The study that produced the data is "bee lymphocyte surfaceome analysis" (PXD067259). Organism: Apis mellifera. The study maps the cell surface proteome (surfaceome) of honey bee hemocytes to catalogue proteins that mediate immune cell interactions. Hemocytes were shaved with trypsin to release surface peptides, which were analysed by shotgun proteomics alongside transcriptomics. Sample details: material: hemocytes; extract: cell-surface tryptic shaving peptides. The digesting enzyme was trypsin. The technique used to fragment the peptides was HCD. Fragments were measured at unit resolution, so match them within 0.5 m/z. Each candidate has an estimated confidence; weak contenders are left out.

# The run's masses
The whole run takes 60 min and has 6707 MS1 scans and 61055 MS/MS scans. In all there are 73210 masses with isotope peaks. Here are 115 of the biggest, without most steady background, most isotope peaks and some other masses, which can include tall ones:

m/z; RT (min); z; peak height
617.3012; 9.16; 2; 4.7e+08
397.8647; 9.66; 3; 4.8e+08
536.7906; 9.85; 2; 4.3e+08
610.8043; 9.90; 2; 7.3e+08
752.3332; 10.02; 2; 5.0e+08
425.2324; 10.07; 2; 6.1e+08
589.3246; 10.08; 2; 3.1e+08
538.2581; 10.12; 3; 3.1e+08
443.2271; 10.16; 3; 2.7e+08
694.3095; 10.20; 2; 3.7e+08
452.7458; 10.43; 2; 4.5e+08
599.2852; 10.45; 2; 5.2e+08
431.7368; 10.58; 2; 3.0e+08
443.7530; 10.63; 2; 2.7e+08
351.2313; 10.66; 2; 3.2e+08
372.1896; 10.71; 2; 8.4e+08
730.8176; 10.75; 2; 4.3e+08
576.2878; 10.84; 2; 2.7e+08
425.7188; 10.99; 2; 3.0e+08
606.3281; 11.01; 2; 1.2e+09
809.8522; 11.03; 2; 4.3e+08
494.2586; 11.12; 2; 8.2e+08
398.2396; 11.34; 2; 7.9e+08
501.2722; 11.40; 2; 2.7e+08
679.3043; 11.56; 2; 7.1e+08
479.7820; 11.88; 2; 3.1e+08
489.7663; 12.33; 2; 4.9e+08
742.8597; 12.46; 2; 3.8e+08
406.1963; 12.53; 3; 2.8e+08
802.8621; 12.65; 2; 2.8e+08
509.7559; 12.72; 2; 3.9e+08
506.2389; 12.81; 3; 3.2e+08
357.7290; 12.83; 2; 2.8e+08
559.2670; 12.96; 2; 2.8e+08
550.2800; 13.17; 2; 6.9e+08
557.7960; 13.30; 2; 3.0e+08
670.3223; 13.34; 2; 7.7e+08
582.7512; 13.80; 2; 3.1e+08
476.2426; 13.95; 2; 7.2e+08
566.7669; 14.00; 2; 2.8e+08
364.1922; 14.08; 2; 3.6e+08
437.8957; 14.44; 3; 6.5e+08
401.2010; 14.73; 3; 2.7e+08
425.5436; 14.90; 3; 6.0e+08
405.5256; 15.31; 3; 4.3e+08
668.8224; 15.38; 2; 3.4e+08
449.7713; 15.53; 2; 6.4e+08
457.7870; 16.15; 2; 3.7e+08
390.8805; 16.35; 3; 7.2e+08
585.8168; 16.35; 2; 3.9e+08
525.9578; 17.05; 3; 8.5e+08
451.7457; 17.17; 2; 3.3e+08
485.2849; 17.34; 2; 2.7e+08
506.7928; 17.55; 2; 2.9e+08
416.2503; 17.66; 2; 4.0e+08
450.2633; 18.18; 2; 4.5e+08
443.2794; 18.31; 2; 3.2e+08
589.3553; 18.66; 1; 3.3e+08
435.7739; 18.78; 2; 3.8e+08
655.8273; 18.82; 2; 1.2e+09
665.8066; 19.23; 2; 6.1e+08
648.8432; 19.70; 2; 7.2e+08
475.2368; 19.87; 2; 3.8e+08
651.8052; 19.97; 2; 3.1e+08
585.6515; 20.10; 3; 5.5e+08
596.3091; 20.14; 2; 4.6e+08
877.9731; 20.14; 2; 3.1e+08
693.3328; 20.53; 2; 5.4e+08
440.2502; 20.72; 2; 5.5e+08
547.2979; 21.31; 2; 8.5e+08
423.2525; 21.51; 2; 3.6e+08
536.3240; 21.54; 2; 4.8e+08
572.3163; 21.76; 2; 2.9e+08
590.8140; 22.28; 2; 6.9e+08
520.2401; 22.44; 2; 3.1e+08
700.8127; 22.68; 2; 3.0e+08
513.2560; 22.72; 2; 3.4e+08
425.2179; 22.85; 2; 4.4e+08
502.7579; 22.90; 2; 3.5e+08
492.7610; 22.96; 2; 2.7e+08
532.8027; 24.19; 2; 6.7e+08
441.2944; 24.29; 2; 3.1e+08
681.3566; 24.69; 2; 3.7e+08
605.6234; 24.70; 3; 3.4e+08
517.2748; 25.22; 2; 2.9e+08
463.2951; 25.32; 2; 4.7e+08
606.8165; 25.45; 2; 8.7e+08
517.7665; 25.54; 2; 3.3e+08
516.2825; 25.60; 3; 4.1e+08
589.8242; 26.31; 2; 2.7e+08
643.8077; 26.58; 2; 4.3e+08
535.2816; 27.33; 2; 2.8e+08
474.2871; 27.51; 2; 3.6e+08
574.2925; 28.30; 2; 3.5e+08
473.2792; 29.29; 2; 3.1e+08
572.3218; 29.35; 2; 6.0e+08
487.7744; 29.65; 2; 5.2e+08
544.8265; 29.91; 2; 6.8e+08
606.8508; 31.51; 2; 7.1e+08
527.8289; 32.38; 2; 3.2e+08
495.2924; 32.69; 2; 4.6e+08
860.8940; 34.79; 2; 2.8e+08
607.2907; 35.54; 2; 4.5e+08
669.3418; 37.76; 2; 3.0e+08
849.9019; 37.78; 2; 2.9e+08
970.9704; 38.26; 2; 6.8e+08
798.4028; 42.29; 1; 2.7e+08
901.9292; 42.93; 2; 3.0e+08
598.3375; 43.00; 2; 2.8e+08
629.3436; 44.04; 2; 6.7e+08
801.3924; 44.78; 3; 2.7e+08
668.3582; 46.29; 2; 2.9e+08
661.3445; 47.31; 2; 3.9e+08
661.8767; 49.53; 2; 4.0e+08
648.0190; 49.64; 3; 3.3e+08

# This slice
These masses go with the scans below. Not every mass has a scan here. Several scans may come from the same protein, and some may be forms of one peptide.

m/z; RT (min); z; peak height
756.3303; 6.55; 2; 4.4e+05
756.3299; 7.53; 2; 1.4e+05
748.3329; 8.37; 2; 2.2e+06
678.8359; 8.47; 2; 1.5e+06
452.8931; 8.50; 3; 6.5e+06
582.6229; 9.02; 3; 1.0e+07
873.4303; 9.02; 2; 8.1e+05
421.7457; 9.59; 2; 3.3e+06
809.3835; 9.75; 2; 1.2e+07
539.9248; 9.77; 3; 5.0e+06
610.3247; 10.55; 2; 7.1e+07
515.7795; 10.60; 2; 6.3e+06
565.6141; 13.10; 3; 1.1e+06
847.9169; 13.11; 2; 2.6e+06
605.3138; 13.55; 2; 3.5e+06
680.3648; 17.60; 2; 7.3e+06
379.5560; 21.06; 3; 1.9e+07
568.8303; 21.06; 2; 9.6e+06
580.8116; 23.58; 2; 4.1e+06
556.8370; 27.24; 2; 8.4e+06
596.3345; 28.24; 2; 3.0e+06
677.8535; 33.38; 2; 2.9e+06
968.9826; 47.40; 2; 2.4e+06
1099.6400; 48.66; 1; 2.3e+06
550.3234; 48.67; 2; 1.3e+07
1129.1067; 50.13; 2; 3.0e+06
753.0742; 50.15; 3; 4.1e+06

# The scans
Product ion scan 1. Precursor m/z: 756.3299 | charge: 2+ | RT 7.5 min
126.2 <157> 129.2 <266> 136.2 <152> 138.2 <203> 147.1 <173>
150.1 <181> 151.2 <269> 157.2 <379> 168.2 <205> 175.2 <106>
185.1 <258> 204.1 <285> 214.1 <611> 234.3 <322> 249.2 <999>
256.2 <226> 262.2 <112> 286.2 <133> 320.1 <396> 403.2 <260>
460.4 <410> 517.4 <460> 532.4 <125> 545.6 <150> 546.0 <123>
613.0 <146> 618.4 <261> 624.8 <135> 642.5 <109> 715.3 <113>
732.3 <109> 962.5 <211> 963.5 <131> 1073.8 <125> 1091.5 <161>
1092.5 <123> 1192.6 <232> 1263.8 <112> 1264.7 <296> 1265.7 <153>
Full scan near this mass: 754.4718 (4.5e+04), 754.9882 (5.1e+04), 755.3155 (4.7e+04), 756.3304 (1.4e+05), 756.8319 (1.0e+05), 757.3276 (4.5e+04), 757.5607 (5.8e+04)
Interpreted peaks: 147.1 = y1, 234.3 = y2, 460.4 = y4, 517.4 = y5, 618.4 = y6, 732.3 = y7, 962.5 = y9, 1091.5 = y10, 1192.6 = y11, 249.2 = b2, 320.1 = b3, 129.2 = y1-H2O, 403.2 = b4-H2O, 532.4 = b5-H2O, 963.5 = y9+i, 1092.5 = y10+i
Proposed peptides:
* TM[Oxidation]ATETENTGPESK (99%)

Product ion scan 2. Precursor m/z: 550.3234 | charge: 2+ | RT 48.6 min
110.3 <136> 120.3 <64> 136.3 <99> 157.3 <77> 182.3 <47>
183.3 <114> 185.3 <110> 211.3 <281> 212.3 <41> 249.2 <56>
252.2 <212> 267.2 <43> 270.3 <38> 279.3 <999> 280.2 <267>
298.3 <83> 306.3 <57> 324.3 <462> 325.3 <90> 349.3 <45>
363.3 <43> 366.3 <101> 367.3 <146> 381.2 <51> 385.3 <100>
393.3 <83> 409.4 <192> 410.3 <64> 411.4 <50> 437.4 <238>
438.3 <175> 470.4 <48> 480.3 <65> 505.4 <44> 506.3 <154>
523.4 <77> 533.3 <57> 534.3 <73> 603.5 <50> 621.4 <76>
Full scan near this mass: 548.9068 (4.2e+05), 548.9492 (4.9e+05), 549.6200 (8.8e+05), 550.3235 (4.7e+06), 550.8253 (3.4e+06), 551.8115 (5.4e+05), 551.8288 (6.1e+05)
Interpreted peaks: 182.3 = y1, 279.3 = y2, 366.3 = y3, 211.3 = b2, 324.3 = b3, 437.4 = b4, 534.3 = b5, 621.4 = b6, 306.3 = b3-H2O, 603.5 = b6-H2O, 183.3 = a2, 409.4 = a4, 136.3 = imm. Y
Proposed peptides:
* IPLLPSISPY (99%)

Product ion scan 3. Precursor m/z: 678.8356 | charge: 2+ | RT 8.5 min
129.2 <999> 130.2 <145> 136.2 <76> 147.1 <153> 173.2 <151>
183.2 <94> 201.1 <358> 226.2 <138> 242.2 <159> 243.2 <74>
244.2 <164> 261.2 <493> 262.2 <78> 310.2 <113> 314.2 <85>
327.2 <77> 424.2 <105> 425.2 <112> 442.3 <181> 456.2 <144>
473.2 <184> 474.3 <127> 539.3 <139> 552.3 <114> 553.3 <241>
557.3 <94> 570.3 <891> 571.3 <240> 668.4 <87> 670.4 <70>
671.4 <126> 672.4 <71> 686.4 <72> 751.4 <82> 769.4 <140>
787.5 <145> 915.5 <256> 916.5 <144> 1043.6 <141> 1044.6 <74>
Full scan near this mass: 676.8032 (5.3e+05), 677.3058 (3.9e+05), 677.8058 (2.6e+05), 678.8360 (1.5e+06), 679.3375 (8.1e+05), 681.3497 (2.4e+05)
Interpreted peaks: 147.1 = y1, 261.2 = y2, 473.2 = y4, 570.3 = y5, 671.4 = y6, 915.5 = y8, 1043.6 = y9, 201.1 = b2, 314.2 = b3, 442.3 = b4, 557.3 = b5, 686.4 = b6, 787.5 = b7, 129.2 = y1-H2O, 244.2 = y2-NH3, 456.2 = y4-NH3, 552.3 = y5-H2O, 553.3 = y5-NH3, 327.2 = y6-H2O^2, 183.2 = b2-H2O, 424.2 = b4-H2O, 425.2 = b4-NH3, 539.3 = b5-H2O, 668.4 = b6-H2O, 769.4 = b7-H2O, 173.2 = a2, 571.3 = y5+i, 672.4 = y6+i, 916.5 = y8+i, 1044.6 = y9+i
Proposed peptides:
* EALKDETPPDNK (99%)

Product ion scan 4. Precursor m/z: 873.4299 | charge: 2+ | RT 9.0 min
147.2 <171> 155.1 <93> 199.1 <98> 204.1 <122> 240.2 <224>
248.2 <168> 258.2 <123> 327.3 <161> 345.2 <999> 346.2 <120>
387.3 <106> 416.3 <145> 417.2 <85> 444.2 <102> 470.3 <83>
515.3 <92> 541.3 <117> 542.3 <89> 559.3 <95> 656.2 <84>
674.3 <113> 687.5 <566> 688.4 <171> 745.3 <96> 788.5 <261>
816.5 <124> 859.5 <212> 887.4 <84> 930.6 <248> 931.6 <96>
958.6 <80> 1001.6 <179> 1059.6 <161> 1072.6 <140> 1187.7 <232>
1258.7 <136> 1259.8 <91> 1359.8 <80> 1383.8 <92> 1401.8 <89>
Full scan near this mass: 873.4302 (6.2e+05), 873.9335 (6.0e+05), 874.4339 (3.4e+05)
Interpreted peaks: 147.2 = y1, 248.2 = y2, 345.2 = y3, 416.3 = y4, 687.5 = y7, 788.5 = y8, 859.5 = y9, 930.6 = y10, 1001.6 = y11, 1072.6 = y12, 1187.7 = y13, 1258.7 = y14, 1359.8 = y15, 258.2 = b2, 387.3 = b3, 559.3 = b5, 674.3 = b6, 745.3 = b7, 816.5 = b8, 887.4 = b9, 444.2 = b9^2, 958.6 = b10, 1059.6 = b11, 1401.8 = b15, 327.3 = y3-H2O, 240.2 = b2-H2O, 470.3 = b4-H2O, 541.3 = b5-H2O, 1383.8 = b15-H2O, 688.4 = y7+i, 931.6 = y10+i, 1259.8 = y14+i
Proposed peptides:
* KEETADAAAATPSSAPTK (99%)

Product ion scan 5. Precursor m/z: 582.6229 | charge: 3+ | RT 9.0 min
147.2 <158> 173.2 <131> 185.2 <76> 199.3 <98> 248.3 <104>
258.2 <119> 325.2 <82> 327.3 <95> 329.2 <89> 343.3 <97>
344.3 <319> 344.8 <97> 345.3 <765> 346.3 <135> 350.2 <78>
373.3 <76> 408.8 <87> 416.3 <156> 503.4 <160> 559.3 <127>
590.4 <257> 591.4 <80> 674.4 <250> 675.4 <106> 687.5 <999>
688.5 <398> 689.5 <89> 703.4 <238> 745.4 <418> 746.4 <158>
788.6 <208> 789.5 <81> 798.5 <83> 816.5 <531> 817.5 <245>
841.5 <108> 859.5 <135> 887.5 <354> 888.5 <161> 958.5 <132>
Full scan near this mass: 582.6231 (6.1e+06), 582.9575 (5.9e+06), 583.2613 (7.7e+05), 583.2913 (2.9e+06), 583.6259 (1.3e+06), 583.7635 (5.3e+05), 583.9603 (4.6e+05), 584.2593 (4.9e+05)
Same neutral mass as scan 4, at another charge and at about the same time. The peaks in common include that scan's b10, y1, y2, y3, y4, y7, y8 and y9.
Interpreted peaks: 147.2 = y1, 248.3 = y2, 345.3 = y3, 173.2 = y3^2, 416.3 = y4, 503.4 = y5, 590.4 = y6, 687.5 = y7, 344.3 = y7^2, 788.6 = y8, 859.5 = y9, 258.2 = b2, 559.3 = b5, 674.4 = b6, 745.4 = b7, 373.3 = b7^2, 816.5 = b8, 408.8 = b8^2, 887.5 = b9, 958.5 = b10, 327.3 = y3-H2O, 841.5 = y9-H2O, 185.2 = b3-H2O^2, 798.5 = b8-H2O, 591.4 = y6+i, 675.4 = b6+i, 688.5 = y7+i, 746.4 = b7+i, 789.5 = y8+i, 817.5 = b8+i, 888.5 = b9+i
Proposed peptides:
* KEETADAAAATPSSAPTK (99%)

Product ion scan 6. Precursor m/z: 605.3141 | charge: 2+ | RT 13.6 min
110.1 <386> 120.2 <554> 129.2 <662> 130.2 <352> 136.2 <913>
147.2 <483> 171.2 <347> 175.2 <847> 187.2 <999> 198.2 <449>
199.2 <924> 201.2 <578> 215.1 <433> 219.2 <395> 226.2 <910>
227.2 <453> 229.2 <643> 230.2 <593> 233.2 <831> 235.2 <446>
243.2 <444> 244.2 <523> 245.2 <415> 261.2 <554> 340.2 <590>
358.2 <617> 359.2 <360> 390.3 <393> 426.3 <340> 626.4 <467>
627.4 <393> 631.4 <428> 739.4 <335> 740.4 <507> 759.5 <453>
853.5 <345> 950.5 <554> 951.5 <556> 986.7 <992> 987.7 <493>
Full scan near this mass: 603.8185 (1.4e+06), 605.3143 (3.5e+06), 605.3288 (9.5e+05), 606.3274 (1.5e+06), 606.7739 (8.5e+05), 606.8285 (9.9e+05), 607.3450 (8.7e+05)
Interpreted peaks: no ion series assigned
Proposed peptides: unassigned

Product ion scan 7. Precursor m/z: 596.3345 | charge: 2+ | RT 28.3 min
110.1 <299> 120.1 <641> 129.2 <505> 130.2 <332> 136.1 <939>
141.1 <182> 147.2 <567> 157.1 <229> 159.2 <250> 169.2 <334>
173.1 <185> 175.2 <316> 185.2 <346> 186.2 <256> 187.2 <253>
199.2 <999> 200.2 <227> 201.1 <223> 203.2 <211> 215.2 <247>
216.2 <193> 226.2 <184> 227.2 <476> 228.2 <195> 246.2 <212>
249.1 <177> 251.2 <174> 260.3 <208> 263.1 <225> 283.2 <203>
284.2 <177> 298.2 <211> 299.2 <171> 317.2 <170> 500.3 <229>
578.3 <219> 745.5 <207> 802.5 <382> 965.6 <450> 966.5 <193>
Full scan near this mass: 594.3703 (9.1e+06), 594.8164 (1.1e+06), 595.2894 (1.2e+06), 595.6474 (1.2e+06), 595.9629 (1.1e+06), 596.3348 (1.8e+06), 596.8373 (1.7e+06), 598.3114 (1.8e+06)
Interpreted peaks: 147.2 = y1, 246.2 = y2, 745.5 = y7, 802.5 = y8, 965.6 = y9, 227.2 = b2, 129.2 = y1-H2O, 199.2 = a2, 136.1 = imm. Y, 966.5 = y9+i
Proposed peptides:
* ILYGPSLSDVK (99%)

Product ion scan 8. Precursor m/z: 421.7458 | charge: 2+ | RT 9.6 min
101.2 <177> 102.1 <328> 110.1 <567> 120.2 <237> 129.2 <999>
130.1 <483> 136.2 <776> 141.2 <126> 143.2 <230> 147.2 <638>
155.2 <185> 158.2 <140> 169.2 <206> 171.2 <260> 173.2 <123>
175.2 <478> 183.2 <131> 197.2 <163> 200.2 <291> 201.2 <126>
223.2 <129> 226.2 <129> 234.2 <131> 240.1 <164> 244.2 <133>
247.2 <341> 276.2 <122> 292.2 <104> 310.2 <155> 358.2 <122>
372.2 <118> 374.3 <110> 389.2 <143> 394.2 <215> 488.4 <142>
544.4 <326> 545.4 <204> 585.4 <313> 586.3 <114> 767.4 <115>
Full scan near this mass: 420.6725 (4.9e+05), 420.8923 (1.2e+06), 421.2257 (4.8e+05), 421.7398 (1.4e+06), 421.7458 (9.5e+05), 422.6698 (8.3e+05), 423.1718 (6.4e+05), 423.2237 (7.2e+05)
Interpreted peaks: 147.2 = y1, 244.2 = y2, 358.2 = y3, 585.4 = y5, 129.2 = y1-H2O, 226.2 = y2-H2O, 240.1 = b2-H2O, 101.2 = a1, 586.3 = y5+i
Proposed peptides:
* KERANPK (80%)
* none of these (20%)

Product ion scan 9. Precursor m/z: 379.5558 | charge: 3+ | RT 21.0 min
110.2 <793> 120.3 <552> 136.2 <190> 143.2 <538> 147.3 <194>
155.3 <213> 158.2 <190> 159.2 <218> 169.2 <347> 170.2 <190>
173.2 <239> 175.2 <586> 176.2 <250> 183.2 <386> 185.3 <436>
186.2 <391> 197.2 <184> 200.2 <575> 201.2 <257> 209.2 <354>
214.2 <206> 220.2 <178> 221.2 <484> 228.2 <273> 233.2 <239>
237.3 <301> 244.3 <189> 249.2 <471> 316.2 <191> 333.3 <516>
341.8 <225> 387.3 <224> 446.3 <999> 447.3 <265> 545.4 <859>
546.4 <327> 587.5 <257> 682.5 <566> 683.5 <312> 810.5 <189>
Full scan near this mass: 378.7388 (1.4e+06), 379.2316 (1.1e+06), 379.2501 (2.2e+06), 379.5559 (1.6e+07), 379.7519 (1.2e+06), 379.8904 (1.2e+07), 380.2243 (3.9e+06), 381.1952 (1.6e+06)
Interpreted peaks: 175.2 = y1, 333.3 = y3, 446.3 = y4, 545.4 = y5, 682.5 = y6, 341.8 = y6^2, 810.5 = y7, 214.2 = b2, 316.2 = y3-NH3, 197.2 = b2-NH3, 158.2 = y1-NH3 or y3-H2O^2, 228.2 = y6^3 or b4^2, 110.2 = imm. H, 447.3 = y4+i, 546.4 = y5+i, 683.5 = y6+i
Proposed peptides:
* VNLQHVLGTR (99%)

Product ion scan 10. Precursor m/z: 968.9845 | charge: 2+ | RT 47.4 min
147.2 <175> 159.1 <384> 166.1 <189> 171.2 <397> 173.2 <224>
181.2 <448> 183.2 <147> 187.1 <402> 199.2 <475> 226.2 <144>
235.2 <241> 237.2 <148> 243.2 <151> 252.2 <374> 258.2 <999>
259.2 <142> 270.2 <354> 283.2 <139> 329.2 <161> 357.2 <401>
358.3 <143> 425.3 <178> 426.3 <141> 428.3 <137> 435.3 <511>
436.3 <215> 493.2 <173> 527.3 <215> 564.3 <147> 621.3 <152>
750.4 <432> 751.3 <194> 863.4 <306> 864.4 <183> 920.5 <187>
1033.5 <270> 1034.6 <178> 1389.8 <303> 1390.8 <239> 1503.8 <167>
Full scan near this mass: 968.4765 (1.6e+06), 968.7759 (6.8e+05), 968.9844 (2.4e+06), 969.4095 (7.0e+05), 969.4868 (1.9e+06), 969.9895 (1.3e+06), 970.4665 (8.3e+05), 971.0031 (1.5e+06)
Interpreted peaks: 166.1 = y1, 237.2 = y2, 435.3 = y4, 187.1 = b2, 258.2 = b3, 357.2 = b4, 527.3 = b6, 1389.8 = b14, 159.1 = a2, 329.2 = a4, 1390.8 = b14+i
Proposed peptides:
* DAAVIGLPHEEAGELPTAF (90%)

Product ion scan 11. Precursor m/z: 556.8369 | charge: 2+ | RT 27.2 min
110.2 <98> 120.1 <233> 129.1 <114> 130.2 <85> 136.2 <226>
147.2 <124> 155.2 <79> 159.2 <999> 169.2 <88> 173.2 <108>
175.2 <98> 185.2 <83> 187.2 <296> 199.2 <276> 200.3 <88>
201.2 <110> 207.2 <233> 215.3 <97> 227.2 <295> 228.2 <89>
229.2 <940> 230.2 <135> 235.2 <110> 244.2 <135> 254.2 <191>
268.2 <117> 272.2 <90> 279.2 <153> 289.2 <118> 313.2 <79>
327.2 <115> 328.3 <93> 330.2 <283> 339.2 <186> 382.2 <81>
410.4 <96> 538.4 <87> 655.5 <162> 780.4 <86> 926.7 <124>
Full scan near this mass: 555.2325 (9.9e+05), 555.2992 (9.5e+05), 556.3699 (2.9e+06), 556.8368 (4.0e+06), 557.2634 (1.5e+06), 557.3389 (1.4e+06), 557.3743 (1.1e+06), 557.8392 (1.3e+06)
Interpreted peaks: 147.2 = y1, 289.2 = y3, 655.5 = y7, 926.7 = y10, 187.2 = b2, 244.2 = b3, 129.1 = y1-H2O, 201.2 = y2-NH3, 272.2 = y3-NH3, 169.2 = b2-H2O, 327.2 = b4-H2O, 159.2 = a2
Proposed peptides:
* SVGTLVPGIAAK (95%)

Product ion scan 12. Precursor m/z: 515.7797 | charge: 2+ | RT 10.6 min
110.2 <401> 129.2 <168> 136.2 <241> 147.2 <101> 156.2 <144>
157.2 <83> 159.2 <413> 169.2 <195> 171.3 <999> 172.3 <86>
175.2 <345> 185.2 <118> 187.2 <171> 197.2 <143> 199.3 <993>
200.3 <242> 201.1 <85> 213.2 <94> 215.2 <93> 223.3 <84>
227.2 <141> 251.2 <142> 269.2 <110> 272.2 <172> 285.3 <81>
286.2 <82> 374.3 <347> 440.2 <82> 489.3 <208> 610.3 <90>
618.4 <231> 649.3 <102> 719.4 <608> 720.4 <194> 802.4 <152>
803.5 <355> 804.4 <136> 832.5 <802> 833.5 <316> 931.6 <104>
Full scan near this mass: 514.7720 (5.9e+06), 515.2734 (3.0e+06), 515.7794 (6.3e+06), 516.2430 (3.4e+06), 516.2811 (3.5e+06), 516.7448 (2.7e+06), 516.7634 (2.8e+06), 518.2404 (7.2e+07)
Interpreted peaks: 175.2 = y1, 374.3 = y3, 489.3 = y4, 618.4 = y5, 719.4 = y6, 832.5 = y7, 931.6 = y8, 199.3 = b2, 285.3 = y2-H2O, 286.2 = y2-NH3, 171.3 = a2, 720.4 = y6+i, 833.5 = y7+i
Proposed peptides:
* VVLTEDAQR (99%)

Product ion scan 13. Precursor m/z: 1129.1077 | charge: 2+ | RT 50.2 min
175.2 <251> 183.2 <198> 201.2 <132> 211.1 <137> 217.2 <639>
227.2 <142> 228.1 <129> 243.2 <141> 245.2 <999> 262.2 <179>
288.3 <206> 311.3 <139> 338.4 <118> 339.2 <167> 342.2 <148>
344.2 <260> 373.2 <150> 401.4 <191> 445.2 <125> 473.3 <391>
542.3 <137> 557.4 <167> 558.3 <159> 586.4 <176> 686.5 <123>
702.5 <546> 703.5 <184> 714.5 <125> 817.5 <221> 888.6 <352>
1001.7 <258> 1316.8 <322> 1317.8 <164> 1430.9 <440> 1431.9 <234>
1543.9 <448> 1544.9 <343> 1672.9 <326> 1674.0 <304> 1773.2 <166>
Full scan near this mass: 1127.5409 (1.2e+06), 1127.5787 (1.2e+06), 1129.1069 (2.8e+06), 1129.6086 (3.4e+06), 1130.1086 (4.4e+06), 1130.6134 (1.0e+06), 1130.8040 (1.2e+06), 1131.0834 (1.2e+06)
Interpreted peaks: 175.2 = y1, 288.3 = y2, 401.4 = y3, 702.5 = y6, 817.5 = y7, 888.6 = y8, 1001.7 = y9, 1316.8 = y12, 1430.9 = y13, 1543.9 = y14, 1672.9 = y15, 339.2 = b4, 714.5 = b7, 311.3 = a4, 557.4 = a6, 686.5 = a7, 703.5 = y6+i, 1317.8 = y12+i, 1431.9 = y13+i, 1544.9 = y14+i, 1674.0 = y15+i
Proposed peptides:
* GALPFVELNGEEIADSTIILR (99%)

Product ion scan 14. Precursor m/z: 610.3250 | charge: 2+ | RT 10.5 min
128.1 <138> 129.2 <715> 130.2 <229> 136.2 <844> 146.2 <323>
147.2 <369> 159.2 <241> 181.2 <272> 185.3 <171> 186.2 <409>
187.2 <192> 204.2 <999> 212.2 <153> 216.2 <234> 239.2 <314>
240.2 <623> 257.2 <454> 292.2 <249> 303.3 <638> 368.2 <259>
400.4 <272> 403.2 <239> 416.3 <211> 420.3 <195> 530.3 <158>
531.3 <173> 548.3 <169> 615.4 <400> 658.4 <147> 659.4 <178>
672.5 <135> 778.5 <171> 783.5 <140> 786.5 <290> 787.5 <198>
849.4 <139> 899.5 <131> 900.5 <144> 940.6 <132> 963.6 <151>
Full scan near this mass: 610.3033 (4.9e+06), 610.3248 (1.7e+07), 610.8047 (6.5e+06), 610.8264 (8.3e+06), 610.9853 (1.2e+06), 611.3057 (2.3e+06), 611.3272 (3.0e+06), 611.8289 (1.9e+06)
Interpreted peaks: 672.5 = y6, 963.6 = y8, 257.2 = b2, 548.3 = b4, 239.2 = b2-H2O, 240.2 = b2-NH3, 368.2 = b3-NH3, 530.3 = b4-H2O, 531.3 = b4-NH3, 899.5 = b8-NH3, 136.2 = imm. Y
Proposed peptides:
* QQKYLSAPER (45%)
* MTSLDLRQQK (10%)
* none of these (45%)
The fragments do not clearly separate these candidates.

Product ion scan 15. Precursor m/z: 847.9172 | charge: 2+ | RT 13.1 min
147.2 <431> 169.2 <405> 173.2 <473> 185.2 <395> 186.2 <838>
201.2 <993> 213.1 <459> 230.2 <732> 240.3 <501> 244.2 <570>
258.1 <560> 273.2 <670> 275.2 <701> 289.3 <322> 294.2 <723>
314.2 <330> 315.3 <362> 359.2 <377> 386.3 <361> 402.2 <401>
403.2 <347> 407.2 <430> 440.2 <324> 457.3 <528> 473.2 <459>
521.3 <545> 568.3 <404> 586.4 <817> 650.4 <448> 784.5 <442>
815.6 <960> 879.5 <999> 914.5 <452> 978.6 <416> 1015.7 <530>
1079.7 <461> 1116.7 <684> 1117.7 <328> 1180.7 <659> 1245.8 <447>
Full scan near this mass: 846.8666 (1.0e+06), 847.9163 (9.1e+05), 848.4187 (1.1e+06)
Interpreted peaks: 147.2 = y1, 294.2 = y2, 407.2 = y3, 521.3 = y4, 650.4 = y5, 879.5 = y7, 440.2 = y7^2, 978.6 = y8, 1079.7 = y9, 1180.7 = y10, 201.2 = b2, 258.1 = b3, 386.3 = b4, 240.3 = b3-H2O, 173.2 = a2, 230.2 = a3
Proposed peptides:
* LSGQETTVTQENIM[Oxidation]K (99%)

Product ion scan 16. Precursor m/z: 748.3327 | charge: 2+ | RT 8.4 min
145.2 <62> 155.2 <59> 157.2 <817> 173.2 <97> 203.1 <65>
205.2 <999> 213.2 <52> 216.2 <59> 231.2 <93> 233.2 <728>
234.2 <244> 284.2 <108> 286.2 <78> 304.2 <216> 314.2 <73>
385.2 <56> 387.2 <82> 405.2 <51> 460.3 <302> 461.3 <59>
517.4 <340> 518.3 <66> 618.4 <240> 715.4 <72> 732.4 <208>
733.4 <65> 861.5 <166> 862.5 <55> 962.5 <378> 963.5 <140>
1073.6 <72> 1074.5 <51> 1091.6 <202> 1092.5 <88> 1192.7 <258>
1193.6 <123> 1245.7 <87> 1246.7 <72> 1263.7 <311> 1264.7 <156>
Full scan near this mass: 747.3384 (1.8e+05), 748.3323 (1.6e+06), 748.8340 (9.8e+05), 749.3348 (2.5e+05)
Against scan 1, this peptide measures about 15.99 Da lighter. Recurring here: that scan's y2, y4, y5, y6, y7, y9, y10 and y11. Shifted by that mass: that scan's b2 to 233.2, b3 to 304.2.
Interpreted peaks: 234.2 = y2, 460.3 = y4, 517.4 = y5, 618.4 = y6, 732.4 = y7, 861.5 = y8, 962.5 = y9, 1091.6 = y10, 1192.7 = y11, 1263.7 = y12, 233.2 = b2, 304.2 = b3, 405.2 = b4, 216.2 = y2-H2O, 715.4 = y7-NH3, 1073.6 = y10-H2O, 286.2 = b3-H2O, 387.2 = b4-H2O, 205.2 = a2, 1245.7 = y12-H2O or b12-NH3, 461.3 = y4+i, 518.3 = y5+i, 733.4 = y7+i, 862.5 = y8+i, 963.5 = y9+i, 1092.5 = y10+i, 1193.6 = y11+i, 1264.7 = y12+i
Proposed peptides:
* TMATETENTGPESK (99%)

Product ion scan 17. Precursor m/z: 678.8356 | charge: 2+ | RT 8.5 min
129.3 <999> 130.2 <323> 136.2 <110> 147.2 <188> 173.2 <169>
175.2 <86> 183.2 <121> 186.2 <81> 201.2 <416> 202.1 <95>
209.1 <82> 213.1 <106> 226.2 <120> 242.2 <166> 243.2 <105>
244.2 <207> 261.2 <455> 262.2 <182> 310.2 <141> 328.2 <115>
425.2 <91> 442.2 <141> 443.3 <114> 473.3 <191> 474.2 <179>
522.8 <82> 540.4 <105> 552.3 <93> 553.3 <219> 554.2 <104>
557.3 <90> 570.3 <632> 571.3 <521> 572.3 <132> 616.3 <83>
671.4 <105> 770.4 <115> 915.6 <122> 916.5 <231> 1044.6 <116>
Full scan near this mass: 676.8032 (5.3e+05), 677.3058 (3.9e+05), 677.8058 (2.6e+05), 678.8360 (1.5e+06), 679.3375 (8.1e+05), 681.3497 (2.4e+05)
The same precursor as scan 3 and at about the same time. Recurring here: scan 3's b4, b5, y1, y2, y4, y5, y6 and y8.
Interpreted peaks: 147.2 = y1, 261.2 = y2, 473.3 = y4, 570.3 = y5, 671.4 = y6, 915.6 = y8, 201.2 = b2, 442.2 = b4, 557.3 = b5, 129.3 = y1-H2O, 244.2 = y2-NH3, 552.3 = y5-H2O, 553.3 = y5-NH3, 183.2 = b2-H2O, 540.4 = b5-NH3, 770.4 = b7-NH3, 173.2 = a2, 554.2 = y5-NH3+i
Proposed peptides:
* EALKDETPPDNK (99%)

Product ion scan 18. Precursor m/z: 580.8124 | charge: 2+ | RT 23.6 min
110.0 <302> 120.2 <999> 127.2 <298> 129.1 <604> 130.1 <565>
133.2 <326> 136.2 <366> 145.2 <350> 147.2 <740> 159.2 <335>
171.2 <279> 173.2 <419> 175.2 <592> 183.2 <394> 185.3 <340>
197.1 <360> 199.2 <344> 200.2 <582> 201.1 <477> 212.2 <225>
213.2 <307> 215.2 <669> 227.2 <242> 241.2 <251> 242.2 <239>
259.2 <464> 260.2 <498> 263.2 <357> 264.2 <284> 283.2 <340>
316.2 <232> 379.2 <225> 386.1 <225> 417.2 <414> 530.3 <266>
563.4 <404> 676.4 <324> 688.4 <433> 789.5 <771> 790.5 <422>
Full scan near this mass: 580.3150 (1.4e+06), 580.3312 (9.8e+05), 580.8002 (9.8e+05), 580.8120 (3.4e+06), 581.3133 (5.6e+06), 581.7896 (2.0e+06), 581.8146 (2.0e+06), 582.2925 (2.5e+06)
Interpreted peaks: 147.2 = y1, 260.2 = y2, 688.4 = y6, 789.5 = y7, 145.2 = b2, 259.2 = b3, 127.2 = b2-H2O, 241.2 = b3-H2O, 790.5 = y7+i
Proposed peptides:
* GSNITAEDIIK (95%)

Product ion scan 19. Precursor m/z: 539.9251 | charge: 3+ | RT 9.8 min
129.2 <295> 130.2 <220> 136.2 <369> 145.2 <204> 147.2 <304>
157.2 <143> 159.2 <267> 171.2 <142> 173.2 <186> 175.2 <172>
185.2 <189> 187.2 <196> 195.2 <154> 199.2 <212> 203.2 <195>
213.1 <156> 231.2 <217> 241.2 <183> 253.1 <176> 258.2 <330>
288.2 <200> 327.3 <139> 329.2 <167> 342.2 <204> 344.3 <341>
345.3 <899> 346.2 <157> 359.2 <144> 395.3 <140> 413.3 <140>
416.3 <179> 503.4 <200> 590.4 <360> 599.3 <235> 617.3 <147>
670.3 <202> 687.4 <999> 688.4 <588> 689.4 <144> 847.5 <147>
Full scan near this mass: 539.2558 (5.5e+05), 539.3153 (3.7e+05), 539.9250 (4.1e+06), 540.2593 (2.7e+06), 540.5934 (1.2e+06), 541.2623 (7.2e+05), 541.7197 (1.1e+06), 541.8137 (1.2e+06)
Relative to scan 4, the neutral mass is about 128.09 Da lighter. Recurring here: scan 4's y1, y3, y4 and y7. Moved by the same mass: scan 4's b7 to 617.3 (b6 here).
Interpreted peaks: 147.2 = y1, 345.3 = y3, 173.2 = y3^2, 416.3 = y4, 503.4 = y5, 590.4 = y6, 687.4 = y7, 344.3 = y7^2, 617.3 = b6, 129.2 = y1-H2O, 327.3 = y3-H2O, 241.2 = b2-H2O, 342.2 = b3-H2O, 413.3 = b4-H2O, 599.3 = b6-H2O, 231.2 = a2 or y2-NH3, 670.3 = b7-H2O or y7-NH3
Proposed peptides:
* EETADAAAATPSSAPTK (99%)

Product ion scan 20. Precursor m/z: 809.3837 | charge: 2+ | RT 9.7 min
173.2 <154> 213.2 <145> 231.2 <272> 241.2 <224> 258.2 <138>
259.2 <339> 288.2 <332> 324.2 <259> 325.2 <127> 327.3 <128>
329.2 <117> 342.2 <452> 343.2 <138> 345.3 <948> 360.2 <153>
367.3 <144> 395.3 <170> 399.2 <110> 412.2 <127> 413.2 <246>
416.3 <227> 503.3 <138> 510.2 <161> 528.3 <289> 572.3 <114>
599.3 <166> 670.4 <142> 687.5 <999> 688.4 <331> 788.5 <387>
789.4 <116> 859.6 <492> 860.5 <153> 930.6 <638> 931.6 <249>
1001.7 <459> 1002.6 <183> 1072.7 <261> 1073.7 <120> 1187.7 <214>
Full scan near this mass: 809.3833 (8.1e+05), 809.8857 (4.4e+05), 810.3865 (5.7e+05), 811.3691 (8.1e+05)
The same neutral mass as scan 19, at another charge and at about the same time. Recurring here: that scan's y3, y4, y5 and y7.
Interpreted peaks: 345.3 = y3, 416.3 = y4, 503.3 = y5, 687.5 = y7, 788.5 = y8, 859.6 = y9, 930.6 = y10, 1001.7 = y11, 1072.7 = y12, 1187.7 = y13, 259.2 = b2, 360.2 = b3, 327.3 = y3-H2O, 399.2 = y4-NH3, 572.3 = y6-H2O, 241.2 = b2-H2O, 342.2 = b3-H2O, 413.2 = b4-H2O, 528.3 = b5-H2O, 599.3 = b6-H2O, 670.4 = b7-H2O, 231.2 = a2 or y2-NH3, 789.4 = y8+i, 860.5 = y9+i, 1002.6 = y11+i, 1073.7 = y12+i
Proposed peptides:
* EETADAAAATPSSAPTK (99%)

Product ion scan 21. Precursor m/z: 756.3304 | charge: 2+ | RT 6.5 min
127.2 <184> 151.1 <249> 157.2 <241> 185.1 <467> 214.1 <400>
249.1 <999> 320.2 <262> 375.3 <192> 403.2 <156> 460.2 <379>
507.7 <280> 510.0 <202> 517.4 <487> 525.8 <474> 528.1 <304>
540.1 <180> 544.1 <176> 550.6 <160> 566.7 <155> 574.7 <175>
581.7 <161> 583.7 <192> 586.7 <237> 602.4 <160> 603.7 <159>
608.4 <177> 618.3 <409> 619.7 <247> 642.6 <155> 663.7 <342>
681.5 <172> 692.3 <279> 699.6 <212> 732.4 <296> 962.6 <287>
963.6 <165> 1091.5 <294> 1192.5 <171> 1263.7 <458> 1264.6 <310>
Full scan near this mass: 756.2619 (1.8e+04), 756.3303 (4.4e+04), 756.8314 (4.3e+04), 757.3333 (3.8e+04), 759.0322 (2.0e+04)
The same precursor as scan 1. Recurring here: that scan's b3, y4, y5, y6, y7, y9, y10 and y11.
Interpreted peaks: 460.2 = y4, 517.4 = y5, 618.3 = y6, 732.4 = y7, 962.6 = y9, 1091.5 = y10, 1192.5 = y11, 1263.7 = y12, 249.1 = b2, 320.2 = b3, 403.2 = b4-H2O, 963.6 = y9+i, 1264.6 = y12+i
Proposed peptides:
* TM[Oxidation]ATETENTGPESK (99%)

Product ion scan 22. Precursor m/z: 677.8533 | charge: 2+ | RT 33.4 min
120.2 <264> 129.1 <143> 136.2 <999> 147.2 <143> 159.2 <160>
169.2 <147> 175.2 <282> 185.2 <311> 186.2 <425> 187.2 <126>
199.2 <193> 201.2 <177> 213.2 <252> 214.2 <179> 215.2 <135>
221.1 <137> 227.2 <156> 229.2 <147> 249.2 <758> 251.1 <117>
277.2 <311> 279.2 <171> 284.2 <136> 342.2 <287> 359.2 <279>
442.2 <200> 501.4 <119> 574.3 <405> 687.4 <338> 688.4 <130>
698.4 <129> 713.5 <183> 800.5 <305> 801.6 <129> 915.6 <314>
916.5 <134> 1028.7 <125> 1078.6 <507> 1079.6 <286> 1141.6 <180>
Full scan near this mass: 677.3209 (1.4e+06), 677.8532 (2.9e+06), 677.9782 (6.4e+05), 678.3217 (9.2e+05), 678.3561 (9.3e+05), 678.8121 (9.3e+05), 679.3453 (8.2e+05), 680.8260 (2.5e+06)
Interpreted peaks: 175.2 = y1, 359.2 = y3, 574.3 = y5, 687.4 = y6, 800.5 = y7, 915.6 = y8, 1078.6 = y9, 277.2 = b2, 342.2 = y3-NH3, 249.2 = a2, 136.2 = imm. Y, 688.4 = y6+i, 801.6 = y7+i, 916.5 = y8+i, 1079.6 = y9+i
Proposed peptides:
* LYYDLLSQPSR (99%)

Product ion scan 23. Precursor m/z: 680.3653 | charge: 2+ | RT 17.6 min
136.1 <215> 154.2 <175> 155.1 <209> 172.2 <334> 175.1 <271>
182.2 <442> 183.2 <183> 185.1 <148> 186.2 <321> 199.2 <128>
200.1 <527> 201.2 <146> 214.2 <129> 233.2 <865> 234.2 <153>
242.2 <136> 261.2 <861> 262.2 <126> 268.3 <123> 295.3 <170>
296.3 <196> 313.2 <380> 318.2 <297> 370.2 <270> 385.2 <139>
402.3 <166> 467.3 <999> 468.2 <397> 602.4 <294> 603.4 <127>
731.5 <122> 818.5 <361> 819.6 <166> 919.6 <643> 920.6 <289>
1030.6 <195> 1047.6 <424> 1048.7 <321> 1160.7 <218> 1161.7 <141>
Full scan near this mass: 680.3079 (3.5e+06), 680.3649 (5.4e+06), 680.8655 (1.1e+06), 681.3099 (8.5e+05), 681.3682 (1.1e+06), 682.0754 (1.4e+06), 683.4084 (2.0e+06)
Interpreted peaks: 175.1 = y1, 402.3 = y3, 602.4 = y5, 731.5 = y6, 818.5 = y7, 919.6 = y8, 1047.6 = y9, 1160.7 = y10, 200.1 = b2, 313.2 = b3, 385.2 = y3-NH3, 1030.6 = y9-NH3, 182.2 = b2-H2O, 295.3 = b3-H2O, 296.3 = b3-NH3, 172.2 = a2, 603.4 = y5+i, 819.6 = y7+i, 920.6 = y8+i, 1048.7 = y9+i, 1161.7 = y10+i
Proposed peptides:
* QAIQTSETVNLR (99%)

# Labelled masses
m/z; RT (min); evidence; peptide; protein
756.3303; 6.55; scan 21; TM[Oxidation]ATETENTGPESK; Failed axon connections isoform X1 (A0A7M7R726)
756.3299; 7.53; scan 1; TM[Oxidation]ATETENTGPESK; Failed axon connections isoform X1 (A0A7M7R726)
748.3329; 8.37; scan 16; TMATETENTGPESK; Failed axon connections isoform X1 (A0A7M7R726)
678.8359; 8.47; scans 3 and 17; EALKDETPPDNK; Failed axon connections isoform X1 (A0A7M7R726)
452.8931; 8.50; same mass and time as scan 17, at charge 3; EALKDETPPDNK; Failed axon connections isoform X1 (A0A7M7R726)
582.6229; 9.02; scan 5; KEETADAAAATPSSAPTK; Failed axon connections isoform X1 (A0A7M7R726)
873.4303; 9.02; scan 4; KEETADAAAATPSSAPTK; Failed axon connections isoform X1 (A0A7M7R726)
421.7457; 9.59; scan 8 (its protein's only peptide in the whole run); KERANPK (uncertain); Beta-1,4-N-acetylgalactosaminyltransferase (A0A7M7GID4), if the peptide is right (rests on one peptide)
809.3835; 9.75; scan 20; EETADAAAATPSSAPTK; Failed axon connections isoform X1 (A0A7M7R726)
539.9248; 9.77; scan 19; EETADAAAATPSSAPTK; Failed axon connections isoform X1 (A0A7M7R726)
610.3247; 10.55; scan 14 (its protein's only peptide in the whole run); QQKYLSAPER (only a guess); Homeobox protein ceh-24 (A0A7M7TFA4), if the peptide is right (rests on one peptide)
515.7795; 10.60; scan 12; VVLTEDAQR; Ras-related protein Rab-35 (A0A7M7GBD8)
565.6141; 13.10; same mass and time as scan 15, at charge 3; LSGQETTVTQENIM[Oxidation]K; glutathione transferase (A0A7M7R8E9)
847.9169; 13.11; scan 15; LSGQETTVTQENIM[Oxidation]K; glutathione transferase (A0A7M7R8E9)
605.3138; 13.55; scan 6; unlabelled; -
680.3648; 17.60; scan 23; QAIQTSETVNLR; Ras-related protein Rab-35 (A0A7M7GBD8)
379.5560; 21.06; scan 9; VNLQHVLGTR; Failed axon connections isoform X1 (A0A7M7R726)
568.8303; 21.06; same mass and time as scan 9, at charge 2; VNLQHVLGTR; Failed axon connections isoform X1 (A0A7M7R726)
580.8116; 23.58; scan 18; GSNITAEDIIK; Luciferin 4-monooxygenase (A0A7M7R597)
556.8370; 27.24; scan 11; SVGTLVPGIAAK; Luciferin 4-monooxygenase (A0A7M7R597)
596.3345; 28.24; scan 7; ILYGPSLSDVK; Luciferin 4-monooxygenase (A0A7M7R597)
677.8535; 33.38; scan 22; LYYDLLSQPSR; glutathione transferase (A0A7M7R8E9)
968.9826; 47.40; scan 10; DAAVIGLPHEEAGELPTAF; Luciferin 4-monooxygenase (A0A7M7R597)
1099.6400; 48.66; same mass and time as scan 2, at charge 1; IPLLPSISPY; Failed axon connections isoform X1 (A0A7M7R726)
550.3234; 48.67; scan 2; IPLLPSISPY; Failed axon connections isoform X1 (A0A7M7R726)
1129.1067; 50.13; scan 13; GALPFVELNGEEIADSTIILR; Failed axon connections isoform X1 (A0A7M7R726)
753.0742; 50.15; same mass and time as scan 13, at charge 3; GALPFVELNGEEIADSTIILR; Failed axon connections isoform X1 (A0A7M7R726)

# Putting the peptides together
- Scans 1, 2, 3, 4, 5, 9, 13, 16, 17, 19, 20 and 21: 7 peptides of Failed axon connections isoform X1 (409643, A0A7M7R726). These scans cover residues 2-15, 25-36, 50-67, 89-98, 127-147 and 201-210 of its 391 residues.
- Scans 7, 10, 11 and 18: 4 peptides of Luciferin 4-monooxygenase (411105, A0A7M7R597). These scans cover residues 6-16, 352-363, 460-478 and 484-494 of its 537 residues.
- Scans 12 and 23: 2 peptides of Ras-related protein Rab-35 (LOC100577870, A0A7M7GBD8). These scans cover residues 129-137 and 179-190 of its 201 residues.
- Scans 15 and 22: 2 peptides of glutathione transferase (LOC552314, A0A7M7R8E9). These scans cover residues 5-15 and 123-137 of its 230 residues.